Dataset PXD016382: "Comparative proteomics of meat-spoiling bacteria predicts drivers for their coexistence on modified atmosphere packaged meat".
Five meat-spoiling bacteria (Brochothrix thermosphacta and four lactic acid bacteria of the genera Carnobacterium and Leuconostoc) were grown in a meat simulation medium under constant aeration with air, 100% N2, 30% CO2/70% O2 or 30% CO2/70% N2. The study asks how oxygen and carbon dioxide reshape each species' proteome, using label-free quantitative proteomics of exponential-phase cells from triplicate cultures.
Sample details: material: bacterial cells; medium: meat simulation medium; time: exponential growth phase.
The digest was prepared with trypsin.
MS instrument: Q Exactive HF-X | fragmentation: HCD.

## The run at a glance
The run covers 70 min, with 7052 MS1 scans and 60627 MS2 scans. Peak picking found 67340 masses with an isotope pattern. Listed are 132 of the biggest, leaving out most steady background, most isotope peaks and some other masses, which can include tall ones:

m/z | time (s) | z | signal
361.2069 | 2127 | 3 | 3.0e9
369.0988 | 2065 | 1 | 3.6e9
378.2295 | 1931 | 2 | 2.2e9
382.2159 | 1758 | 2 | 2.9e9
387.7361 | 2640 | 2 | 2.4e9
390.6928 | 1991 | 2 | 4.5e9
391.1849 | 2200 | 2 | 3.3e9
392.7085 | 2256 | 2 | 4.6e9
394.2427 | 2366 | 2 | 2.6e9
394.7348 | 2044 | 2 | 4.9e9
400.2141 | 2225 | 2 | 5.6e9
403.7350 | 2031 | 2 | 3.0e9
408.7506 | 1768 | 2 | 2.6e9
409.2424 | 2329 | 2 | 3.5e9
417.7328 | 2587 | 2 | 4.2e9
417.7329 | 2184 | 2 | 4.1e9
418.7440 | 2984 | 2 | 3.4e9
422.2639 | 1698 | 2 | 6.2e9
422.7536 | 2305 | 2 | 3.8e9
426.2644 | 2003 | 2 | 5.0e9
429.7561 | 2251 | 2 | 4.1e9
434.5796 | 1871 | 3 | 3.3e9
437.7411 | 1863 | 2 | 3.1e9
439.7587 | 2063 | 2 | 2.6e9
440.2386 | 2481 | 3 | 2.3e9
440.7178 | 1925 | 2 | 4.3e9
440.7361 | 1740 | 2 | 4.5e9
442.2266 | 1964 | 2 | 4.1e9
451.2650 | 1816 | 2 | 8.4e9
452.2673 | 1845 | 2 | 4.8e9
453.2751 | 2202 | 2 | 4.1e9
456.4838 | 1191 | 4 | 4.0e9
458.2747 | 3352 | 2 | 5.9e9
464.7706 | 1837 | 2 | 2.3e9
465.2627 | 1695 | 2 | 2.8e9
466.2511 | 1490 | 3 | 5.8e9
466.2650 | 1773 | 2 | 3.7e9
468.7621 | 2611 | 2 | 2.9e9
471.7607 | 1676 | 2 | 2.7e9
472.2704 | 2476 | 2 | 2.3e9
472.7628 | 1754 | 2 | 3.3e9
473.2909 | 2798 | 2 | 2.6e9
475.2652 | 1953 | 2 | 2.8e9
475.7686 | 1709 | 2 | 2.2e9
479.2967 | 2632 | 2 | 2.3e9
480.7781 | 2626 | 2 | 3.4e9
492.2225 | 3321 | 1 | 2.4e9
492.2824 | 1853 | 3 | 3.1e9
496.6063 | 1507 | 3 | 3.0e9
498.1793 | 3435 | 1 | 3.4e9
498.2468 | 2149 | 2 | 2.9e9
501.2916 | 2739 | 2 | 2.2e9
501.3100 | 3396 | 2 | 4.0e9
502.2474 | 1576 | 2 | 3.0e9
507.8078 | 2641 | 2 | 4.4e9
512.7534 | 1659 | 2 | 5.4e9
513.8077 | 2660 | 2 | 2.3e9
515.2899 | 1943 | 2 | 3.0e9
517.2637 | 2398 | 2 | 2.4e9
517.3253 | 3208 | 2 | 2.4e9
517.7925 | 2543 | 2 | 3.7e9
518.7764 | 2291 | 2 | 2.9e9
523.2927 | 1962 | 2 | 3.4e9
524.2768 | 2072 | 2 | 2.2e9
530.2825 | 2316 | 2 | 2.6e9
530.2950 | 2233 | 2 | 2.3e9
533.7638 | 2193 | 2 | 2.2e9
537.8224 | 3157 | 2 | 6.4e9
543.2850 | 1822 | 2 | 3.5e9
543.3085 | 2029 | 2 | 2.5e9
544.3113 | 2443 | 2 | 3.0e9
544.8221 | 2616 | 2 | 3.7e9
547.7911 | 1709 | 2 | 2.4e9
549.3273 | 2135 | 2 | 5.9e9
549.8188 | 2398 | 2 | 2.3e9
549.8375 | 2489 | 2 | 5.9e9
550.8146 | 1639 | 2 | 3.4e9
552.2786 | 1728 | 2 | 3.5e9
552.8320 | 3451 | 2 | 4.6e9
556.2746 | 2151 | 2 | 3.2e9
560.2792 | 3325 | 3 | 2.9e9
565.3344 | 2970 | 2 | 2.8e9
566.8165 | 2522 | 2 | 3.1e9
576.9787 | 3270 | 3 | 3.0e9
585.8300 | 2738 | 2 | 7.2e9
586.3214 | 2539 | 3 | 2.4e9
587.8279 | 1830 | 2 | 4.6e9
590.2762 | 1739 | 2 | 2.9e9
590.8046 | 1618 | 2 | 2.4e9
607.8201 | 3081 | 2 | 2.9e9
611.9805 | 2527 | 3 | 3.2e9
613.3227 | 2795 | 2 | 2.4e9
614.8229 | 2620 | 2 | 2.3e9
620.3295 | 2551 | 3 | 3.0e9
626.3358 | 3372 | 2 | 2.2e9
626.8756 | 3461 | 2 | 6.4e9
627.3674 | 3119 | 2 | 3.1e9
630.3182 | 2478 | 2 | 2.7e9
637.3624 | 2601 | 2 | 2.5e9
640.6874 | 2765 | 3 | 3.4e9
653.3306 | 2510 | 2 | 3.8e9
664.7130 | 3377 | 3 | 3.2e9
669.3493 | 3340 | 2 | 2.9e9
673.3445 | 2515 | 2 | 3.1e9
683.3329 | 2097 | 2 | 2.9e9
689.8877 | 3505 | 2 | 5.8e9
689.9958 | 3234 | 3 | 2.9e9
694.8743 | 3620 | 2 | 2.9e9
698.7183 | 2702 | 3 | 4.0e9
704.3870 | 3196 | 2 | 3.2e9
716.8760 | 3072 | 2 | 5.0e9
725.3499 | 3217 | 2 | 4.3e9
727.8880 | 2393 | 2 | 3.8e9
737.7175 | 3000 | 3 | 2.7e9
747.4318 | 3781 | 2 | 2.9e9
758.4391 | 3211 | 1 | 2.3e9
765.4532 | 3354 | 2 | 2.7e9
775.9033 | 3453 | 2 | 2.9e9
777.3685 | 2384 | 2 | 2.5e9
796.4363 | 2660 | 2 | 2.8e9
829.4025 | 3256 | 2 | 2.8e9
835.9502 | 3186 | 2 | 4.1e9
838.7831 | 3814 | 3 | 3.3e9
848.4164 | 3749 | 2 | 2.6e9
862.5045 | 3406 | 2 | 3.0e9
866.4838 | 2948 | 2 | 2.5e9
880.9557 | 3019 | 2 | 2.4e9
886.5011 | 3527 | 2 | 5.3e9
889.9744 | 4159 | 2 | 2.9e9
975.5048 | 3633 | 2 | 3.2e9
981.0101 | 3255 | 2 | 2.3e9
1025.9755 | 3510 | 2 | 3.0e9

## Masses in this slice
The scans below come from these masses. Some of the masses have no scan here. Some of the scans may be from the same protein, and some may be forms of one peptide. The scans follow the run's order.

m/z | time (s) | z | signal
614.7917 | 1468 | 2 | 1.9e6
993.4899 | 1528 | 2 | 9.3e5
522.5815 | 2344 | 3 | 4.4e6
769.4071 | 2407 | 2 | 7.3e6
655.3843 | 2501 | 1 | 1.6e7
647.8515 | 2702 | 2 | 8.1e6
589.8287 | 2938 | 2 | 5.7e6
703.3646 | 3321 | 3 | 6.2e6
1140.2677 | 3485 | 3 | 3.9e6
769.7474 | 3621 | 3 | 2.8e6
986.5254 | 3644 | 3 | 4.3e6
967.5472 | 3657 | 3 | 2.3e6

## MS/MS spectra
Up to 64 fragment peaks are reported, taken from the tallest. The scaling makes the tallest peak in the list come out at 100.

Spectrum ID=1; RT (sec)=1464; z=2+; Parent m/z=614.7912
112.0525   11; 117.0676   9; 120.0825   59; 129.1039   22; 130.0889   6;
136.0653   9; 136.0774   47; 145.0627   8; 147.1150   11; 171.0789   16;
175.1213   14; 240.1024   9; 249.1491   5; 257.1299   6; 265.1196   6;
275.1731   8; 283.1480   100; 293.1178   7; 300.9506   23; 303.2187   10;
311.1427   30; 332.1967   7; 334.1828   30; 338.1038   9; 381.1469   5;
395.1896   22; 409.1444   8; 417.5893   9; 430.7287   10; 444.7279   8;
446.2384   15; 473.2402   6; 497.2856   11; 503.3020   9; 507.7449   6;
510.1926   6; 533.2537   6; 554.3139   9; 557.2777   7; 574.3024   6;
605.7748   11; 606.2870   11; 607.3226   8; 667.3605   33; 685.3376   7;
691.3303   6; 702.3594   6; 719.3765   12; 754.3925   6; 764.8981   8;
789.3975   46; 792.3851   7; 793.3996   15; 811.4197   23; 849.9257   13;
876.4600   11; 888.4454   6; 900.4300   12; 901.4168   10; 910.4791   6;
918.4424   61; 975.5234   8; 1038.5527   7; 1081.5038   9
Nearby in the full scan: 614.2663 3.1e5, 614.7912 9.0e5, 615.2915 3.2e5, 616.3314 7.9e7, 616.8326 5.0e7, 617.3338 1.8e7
Best match: FYESQQNGQK
ID confidence: 99%
Ions assigned: {"Imm-F": 120.0825, "y1-H2O": 129.1039, "y1-NH3": 130.0889, "Imm-Y": 136.0774, "y1": 147.1150, "int QQ": 257.1299, "int YE-CO": 265.1196, "y2": 275.1731, "a2": 283.1480, "int YE": 293.1178, "b2": 311.1427, "y3": 332.1967, "y4": 446.2384, "y5-NH3": 557.2777, "y5": 574.3024, "precursor-H2O^2": 605.7748, "precursor-NH3^2": 606.2870, "y6-NH3": 685.3376, "y6": 702.3594, "y7": 789.3975, "y8-H2O": 900.4300, "y8-NH3": 901.4168, "y8": 918.4424, "y9": 1081.5038}

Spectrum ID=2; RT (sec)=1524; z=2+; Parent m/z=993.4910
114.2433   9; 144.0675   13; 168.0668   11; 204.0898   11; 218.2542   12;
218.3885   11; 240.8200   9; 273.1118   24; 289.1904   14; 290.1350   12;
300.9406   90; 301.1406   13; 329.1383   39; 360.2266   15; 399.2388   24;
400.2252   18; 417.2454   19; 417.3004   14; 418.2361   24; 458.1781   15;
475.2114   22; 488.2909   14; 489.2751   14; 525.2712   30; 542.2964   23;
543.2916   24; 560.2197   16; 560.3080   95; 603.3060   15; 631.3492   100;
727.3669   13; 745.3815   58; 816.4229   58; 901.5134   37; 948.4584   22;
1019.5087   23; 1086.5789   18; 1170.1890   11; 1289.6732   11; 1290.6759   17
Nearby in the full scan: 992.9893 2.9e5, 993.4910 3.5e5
Best match: unassigned

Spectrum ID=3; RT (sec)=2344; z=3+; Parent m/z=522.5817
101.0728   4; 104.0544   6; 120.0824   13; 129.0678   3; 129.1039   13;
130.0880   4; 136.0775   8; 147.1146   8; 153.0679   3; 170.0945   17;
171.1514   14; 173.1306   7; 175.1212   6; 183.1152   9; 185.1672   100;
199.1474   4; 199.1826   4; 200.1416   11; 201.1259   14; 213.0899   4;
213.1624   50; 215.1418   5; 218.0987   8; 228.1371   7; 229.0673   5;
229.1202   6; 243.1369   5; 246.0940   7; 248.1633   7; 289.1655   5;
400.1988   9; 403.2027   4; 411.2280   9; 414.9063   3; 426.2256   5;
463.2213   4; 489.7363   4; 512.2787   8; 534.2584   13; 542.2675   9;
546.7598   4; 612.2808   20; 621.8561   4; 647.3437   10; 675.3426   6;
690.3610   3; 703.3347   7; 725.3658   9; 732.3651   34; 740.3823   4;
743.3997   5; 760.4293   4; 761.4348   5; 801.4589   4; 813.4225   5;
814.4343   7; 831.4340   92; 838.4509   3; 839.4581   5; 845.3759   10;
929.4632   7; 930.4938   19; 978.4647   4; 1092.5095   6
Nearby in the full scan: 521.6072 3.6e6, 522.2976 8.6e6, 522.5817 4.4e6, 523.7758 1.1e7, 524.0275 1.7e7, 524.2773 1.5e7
Best match: NMNINFQNYHNR selected as M+1
ID confidence: 90%
Ions assigned: {"Imm-Q": 101.0728, "Imm-M": 104.0544, "Imm-F": 120.0824, "Imm-Y": 136.0775, "y1": 175.1212, "a2": 218.0987, "b2-NH3": 229.0673, "b2": 246.0940, "y2": 289.1655, "y3": 426.2256, "y7^2": 489.7363, "y8^2": 546.7598, "y5": 703.3347, "b7-NH3": 845.3759, "y7": 978.4647, "y8": 1092.5095}

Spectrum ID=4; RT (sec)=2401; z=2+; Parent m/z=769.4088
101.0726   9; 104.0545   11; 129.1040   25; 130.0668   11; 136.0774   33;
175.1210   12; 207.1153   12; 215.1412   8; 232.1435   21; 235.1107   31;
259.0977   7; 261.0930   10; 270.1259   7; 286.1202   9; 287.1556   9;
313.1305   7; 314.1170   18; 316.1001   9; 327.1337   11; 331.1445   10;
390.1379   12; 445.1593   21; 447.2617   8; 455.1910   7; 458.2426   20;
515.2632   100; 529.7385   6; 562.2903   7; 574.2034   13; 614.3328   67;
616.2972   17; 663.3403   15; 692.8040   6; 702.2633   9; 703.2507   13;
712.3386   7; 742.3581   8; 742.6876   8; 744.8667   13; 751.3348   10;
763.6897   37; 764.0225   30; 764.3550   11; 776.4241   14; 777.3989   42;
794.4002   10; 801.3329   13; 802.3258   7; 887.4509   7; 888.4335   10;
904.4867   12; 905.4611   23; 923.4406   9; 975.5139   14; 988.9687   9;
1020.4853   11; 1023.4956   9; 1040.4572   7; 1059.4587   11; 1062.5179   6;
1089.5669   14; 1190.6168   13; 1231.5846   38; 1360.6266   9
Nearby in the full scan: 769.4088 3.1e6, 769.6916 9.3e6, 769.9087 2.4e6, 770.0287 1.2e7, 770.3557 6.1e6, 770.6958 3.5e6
Best match: YALTNAQLTDAQTK
ID confidence: 99%
Ions assigned: {"Imm-Q": 101.0726, "y1-H2O": 129.1040, "Imm-Y": 136.0774, "a2": 207.1153, "b2": 235.1107, "y4": 447.2617, "y5": 562.2903, "y6": 663.3403, "y7": 776.4241, "y8-NH3": 887.4509, "y8": 904.4867, "y9": 975.5139, "y10": 1089.5669, "y11": 1190.6168}
Likely co-fragmented peptide: QWM[+15.9949]EEVKEPNDQYVGPEGR [z=3] - y1 175.1210, y2 232.1435, y4 458.2426, y5 515.2632, y6 614.3328, y7 777.3989, y8 905.4611, y9 1020.4853, y11 1231.5846, y12 1360.6266

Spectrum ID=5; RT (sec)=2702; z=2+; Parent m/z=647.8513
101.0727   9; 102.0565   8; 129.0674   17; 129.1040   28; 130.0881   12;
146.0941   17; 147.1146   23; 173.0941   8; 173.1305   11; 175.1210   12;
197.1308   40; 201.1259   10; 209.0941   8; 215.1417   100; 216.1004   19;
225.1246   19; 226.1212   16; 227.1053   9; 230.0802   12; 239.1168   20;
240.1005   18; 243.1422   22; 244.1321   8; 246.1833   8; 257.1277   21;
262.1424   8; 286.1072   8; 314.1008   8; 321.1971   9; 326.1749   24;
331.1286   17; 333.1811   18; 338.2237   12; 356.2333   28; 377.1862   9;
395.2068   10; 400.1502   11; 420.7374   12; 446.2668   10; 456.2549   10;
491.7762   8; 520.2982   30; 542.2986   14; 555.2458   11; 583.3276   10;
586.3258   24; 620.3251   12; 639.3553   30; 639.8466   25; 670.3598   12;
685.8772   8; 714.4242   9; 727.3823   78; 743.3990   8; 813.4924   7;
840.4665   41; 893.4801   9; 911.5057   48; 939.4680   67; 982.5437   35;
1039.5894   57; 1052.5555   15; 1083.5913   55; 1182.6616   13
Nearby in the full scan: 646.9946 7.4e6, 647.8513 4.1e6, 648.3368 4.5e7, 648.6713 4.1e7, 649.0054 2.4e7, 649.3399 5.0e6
Best match: NKLPEFYLDR
ID confidence: 90%
Ions assigned: {"Imm-E": 102.0565, "y1": 175.1210, "b2-NH3": 226.1212, "b3-H2O": 338.2237, "b3": 356.2333, "y7": 939.4680, "y8": 1052.5555}
Likely co-fragmented peptide: ELTNDSTVTAAIGSHIADK [z=3] - y1 147.1146, y2 262.1424, y3 333.1811, y4 446.2668, y5 583.3276, y6 670.3598, y7 727.3823, y8 840.4665, y9 911.5057, y10 982.5437, y11 1083.5913, y12 1182.6616

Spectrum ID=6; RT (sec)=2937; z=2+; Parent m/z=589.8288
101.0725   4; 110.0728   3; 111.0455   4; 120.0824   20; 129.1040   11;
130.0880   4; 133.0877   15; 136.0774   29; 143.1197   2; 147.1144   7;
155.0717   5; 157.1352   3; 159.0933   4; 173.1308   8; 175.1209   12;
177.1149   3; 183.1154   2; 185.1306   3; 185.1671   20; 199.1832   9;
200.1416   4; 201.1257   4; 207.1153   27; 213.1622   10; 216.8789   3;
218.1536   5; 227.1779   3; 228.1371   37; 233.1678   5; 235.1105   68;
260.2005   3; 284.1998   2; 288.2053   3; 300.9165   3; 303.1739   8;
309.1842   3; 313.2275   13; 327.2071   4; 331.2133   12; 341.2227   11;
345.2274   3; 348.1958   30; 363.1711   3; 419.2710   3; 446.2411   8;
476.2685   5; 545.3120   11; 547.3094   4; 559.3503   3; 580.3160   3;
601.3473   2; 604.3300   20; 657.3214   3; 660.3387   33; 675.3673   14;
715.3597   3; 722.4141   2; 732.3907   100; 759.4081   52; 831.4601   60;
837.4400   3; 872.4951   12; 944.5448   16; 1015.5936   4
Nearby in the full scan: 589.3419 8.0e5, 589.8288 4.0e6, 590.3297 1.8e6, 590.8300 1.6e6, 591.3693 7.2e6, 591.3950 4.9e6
Best match: YAIVGAGAMGLR
ID confidence: 99%
Ions assigned: {"Imm-Y": 136.0774, "int AI-CO": 157.1352, "y1": 175.1209, "int AI": 185.1306, "int IV-CO": 185.1671, "a2": 207.1153, "int IV": 213.1622, "int VGA": 228.1371, "b2": 235.1105, "int AIV": 284.1998, "y2": 288.2053, "int AIVG": 341.2227, "y3": 345.2274, "b3": 348.1958, "y4": 476.2685, "y5": 547.3094, "y6": 604.3300, "y7": 675.3673, "y8-NH3": 715.3597, "y8": 732.3907, "y9": 831.4601, "y10": 944.5448}

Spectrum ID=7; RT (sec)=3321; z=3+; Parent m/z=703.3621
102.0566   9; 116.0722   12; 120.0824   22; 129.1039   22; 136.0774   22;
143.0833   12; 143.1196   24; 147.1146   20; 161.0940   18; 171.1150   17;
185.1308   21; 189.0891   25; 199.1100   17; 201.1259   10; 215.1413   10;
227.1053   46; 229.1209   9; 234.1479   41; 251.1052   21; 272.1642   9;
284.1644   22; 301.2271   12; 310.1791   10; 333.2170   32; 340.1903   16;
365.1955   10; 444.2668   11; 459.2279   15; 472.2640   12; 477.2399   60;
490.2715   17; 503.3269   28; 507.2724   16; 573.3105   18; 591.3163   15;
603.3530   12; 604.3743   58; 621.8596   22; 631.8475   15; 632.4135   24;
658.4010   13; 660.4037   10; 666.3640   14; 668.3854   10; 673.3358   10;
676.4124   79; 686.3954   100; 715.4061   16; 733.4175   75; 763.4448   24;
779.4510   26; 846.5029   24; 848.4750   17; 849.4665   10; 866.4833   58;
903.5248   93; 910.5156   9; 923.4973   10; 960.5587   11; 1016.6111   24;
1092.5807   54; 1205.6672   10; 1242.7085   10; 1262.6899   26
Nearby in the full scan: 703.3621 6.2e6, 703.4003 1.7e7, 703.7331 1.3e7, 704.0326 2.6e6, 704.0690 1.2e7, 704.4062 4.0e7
Best match: AAHLNPSYTENFMGTLLTK
ID confidence: 90%
Ions assigned: {"Imm-E": 102.0566, "y2-NH3^2": 116.0722, "Imm-F": 120.0824, "y1-H2O": 129.1039, "Imm-Y": 136.0774, "b2": 143.0833, "y1": 147.1146, "b5": 507.2724, "y7": 763.4448, "y8": 910.5156}

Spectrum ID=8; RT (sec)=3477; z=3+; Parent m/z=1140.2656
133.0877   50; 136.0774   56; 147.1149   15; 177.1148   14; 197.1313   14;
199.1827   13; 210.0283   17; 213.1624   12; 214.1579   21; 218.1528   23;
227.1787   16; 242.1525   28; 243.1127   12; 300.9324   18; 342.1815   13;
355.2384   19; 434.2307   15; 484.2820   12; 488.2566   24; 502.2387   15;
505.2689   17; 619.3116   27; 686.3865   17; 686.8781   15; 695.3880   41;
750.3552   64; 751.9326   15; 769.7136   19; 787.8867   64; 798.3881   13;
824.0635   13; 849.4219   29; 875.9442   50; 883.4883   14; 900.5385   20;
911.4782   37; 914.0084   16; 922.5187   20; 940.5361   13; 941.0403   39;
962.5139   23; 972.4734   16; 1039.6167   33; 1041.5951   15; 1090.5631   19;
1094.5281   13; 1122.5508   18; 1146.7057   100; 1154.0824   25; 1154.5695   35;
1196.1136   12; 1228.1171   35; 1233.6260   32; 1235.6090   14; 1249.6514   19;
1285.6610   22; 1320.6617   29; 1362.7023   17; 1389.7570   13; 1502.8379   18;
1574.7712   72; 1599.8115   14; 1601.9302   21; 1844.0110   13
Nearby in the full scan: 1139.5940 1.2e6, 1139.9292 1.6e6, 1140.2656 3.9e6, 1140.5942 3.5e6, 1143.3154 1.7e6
Best match: QLLEIFRPTQYIVNQPDGSQQLVMNATDAK selected as M+1
ID confidence: 95%
Ions assigned: {"Imm-Y": 136.0774, "y1": 147.1149, "int LL-CO": 199.1827, "int IV": 213.1624, "a2": 214.1579, "y2": 218.1528, "int LL": 227.1787, "b2": 242.1525, "int NQ": 243.1127, "int VNQ": 342.1815, "b3": 355.2384, "y4": 434.2307, "b4": 484.2820, "y5": 505.2689, "y6": 619.3116, "b11-H2O^2": 686.3865, "b11-NH3^2": 686.8781, "b11^2": 695.3880, "y7": 750.3552, "b12^2": 751.9326, "y15^2": 787.8867, "y8": 849.4219, "b7": 900.5385, "b15-NH3^2": 914.0084, "b15^2": 922.5187, "y9": 962.5139, "y10": 1090.5631, "y13": 1362.7023, "b11": 1389.7570, "b12": 1502.8379, "y15": 1574.7712, "b13": 1601.9302, "b15": 1844.0110}

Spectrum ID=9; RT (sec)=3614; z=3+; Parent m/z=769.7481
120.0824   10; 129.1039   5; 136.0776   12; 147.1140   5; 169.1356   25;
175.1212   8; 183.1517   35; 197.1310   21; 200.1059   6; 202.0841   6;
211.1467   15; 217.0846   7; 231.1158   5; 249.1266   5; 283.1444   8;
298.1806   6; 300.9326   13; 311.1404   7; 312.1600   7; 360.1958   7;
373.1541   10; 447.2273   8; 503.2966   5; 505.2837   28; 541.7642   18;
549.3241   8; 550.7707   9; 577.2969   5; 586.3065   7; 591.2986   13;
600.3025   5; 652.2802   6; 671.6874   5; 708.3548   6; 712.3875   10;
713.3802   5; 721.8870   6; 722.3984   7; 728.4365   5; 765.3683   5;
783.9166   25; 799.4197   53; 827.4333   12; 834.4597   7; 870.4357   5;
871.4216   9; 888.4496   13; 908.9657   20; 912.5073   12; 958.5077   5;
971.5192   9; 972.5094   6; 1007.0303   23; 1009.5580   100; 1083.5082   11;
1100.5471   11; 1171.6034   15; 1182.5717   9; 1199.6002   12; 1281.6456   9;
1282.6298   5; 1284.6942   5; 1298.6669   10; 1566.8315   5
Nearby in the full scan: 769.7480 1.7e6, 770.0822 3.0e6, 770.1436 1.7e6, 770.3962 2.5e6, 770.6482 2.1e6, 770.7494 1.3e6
Best match: QAQIFHYPDVVPISYFNIR
ID confidence: 99%
Ions assigned: {"Imm-F": 120.0824, "Imm-Y": 136.0776, "int VP-CO": 169.1356, "y1": 175.1212, "int PI-CO": 183.1517, "int VP": 197.1310, "b2": 200.1059, "int PI": 211.1467, "int PIS": 298.1806, "b3-NH3": 311.1404, "int PDV": 312.1600, "y8^2": 505.2837, "b9-H2O^2": 541.7642, "y4": 549.3241, "b9^2": 550.7707, "b10-H2O^2": 591.2986, "b10^2": 600.3025, "b6-NH3": 708.3548, "y5": 712.3875, "y6": 799.4197, "b7-H2O": 870.4357, "b7-NH3": 871.4216, "b7": 888.4496, "y7": 912.5073, "y8": 1009.5580, "b9-NH3": 1083.5082, "a10": 1171.6034, "b10-NH3": 1182.5717, "b10": 1199.6002, "b11-NH3": 1281.6456, "b11": 1298.6669}

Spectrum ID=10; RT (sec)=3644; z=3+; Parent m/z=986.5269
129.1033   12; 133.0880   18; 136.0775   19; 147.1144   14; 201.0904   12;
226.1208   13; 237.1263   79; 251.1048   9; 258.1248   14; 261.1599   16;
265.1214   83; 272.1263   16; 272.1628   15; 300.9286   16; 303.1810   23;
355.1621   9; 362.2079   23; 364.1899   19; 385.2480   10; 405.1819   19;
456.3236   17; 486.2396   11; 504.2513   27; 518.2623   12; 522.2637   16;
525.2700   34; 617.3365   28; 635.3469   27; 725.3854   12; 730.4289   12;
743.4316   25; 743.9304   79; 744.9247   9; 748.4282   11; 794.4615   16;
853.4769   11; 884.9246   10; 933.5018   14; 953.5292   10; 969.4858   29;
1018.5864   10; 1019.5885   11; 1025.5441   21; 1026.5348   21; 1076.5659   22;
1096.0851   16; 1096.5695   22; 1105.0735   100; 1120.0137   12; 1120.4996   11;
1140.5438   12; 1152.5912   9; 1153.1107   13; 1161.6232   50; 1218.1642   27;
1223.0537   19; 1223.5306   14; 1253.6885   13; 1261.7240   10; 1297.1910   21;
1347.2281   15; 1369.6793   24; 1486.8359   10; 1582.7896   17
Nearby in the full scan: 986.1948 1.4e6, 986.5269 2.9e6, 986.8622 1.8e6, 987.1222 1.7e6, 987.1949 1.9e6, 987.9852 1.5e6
Best match: TYVSALLGTINQLNVTQDGDKTVYTNK selected as M+1
ID confidence: 99%
Ions assigned: {"y1-H2O": 129.1033, "Imm-Y": 136.0775, "y1": 147.1144, "a2": 237.1263, "y2": 261.1599, "b2": 265.1214, "int SAL": 272.1628, "y3": 362.2079, "b3": 364.1899, "int SALL": 385.2480, "b5-H2O": 504.2513, "b5": 522.2637, "y4": 525.2700, "b6-H2O": 617.3365, "b6": 635.3469, "y6": 725.3854, "b7-H2O": 730.4289, "b7": 748.4282, "y7": 853.4769, "y17^2": 969.4858, "b10": 1019.5885, "y9": 1025.5441, "y19^2": 1076.5659, "y20-H2O^2": 1096.0851, "y20-NH3^2": 1096.5695, "y20^2": 1105.0735, "y10": 1140.5438, "y21-H2O^2": 1152.5912, "y21-NH3^2": 1153.1107, "y21^2": 1161.6232, "y22^2": 1218.1642, "y23^2": 1253.6885, "y24^2": 1297.1910, "y12": 1369.6793, "y14": 1582.7896}

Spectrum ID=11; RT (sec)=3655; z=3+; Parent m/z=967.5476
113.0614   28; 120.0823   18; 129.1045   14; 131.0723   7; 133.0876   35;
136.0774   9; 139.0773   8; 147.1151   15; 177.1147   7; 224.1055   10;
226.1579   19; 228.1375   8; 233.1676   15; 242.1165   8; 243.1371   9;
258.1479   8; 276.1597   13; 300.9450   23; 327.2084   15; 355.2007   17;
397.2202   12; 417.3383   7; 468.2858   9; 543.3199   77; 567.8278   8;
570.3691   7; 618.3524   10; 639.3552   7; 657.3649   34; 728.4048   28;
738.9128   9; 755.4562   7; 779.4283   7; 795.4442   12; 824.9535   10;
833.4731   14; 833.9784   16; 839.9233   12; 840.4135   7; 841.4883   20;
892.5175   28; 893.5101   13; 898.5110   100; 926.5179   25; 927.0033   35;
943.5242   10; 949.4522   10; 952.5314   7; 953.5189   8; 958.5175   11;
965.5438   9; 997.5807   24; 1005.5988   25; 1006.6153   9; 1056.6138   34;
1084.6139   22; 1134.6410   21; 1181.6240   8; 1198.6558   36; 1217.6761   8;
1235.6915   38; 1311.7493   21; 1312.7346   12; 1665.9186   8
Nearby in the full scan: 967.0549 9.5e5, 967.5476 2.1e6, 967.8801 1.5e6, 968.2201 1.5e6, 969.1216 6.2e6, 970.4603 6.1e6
Best match: VGNPKPWIIETPSGILNSVGLANPGIEK
ID confidence: 99%
Ions assigned: {"a2": 129.1045, "y1": 147.1151, "int PSG-H2O": 224.1055, "int PK": 226.1579, "int LN": 228.1375, "int PSG": 242.1165, "int IE": 243.1371, "y2-H2O": 258.1479, "y2": 276.1597, "int PSGI": 355.2007, "int PSGIL": 468.2858, "y5": 543.3199, "b10^2": 567.8278, "b11^2": 618.3524, "y6-H2O": 639.3552, "y6": 657.3649, "y7": 728.4048, "b14^2": 738.9128, "b7": 779.4283, "b15^2": 795.4442, "y17-NH3^2": 824.9535, "y17^2": 833.4731, "y17^2+i": 833.9784, "y8": 841.4883, "b8": 892.5175, "y9": 898.5110, "b18-H2O^2": 943.5242, "b18^2": 952.5314, "y10": 997.5807, "b9": 1005.5988, "y11": 1084.6139, "b10": 1134.6410, "y12-NH3": 1181.6240, "y12": 1198.6558, "b11-H2O": 1217.6761, "b11": 1235.6915, "y13": 1311.7493, "y17": 1665.9186}

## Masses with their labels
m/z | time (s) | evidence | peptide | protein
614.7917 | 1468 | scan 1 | FYESQQNGQK | Regulatory protein YycH domain-containing protein (A0AB35G1E6)
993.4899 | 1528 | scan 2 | unlabelled | -
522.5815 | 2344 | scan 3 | NMNINFQNYHNR selected as M+1 | Regulatory protein YycH domain-containing protein (A0AB35G1E6)
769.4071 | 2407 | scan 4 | YALTNAQLTDAQTK | Regulatory protein YycH domain-containing protein (A0AB35G1E6)
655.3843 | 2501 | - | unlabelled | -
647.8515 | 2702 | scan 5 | NKLPEFYLDR | Regulatory protein YycH domain-containing protein (A0AB35G1E6)
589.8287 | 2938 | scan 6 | YAIVGAGAMGLR | 2-dehydropantoate 2-reductase (A0AB35G0R7)
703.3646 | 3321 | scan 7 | AAHLNPSYTENFMGTLLTK | 2-dehydropantoate 2-reductase (A0AB35G0R7)
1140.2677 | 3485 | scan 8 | QLLEIFRPTQYIVNQPDGSQQLVMNATDAK selected as M+1 | Regulatory protein YycH domain-containing protein (A0AB35G1E6)
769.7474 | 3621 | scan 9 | QAQIFHYPDVVPISYFNIR | Regulatory protein YycH domain-containing protein (A0AB35G1E6)
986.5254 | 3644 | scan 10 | TYVSALLGTINQLNVTQDGDKTVYTNK selected as M+1 | Regulatory protein YycH domain-containing protein (A0AB35G1E6)
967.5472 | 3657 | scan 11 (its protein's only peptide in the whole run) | VGNPKPWIIETPSGILNSVGLANPGIEK | pyrD (rests on one peptide)

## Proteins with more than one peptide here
- Scans 1, 3, 4, 5, 8, 9 and 10: 7 peptides of Regulatory protein YycH domain-containing protein (KII88_08465, A0AB35G1E6). These scans cover residues 52-81, 87-100, 115-133, 192-203, 228-254, 278-287 and 307-316 of its 432 residues.
- Scans 6 and 7: 2 peptides of 2-dehydropantoate 2-reductase (KII88_08595, A0AB35G0R7). These scans cover residues 3-14 and 174-192 of its 331 residues.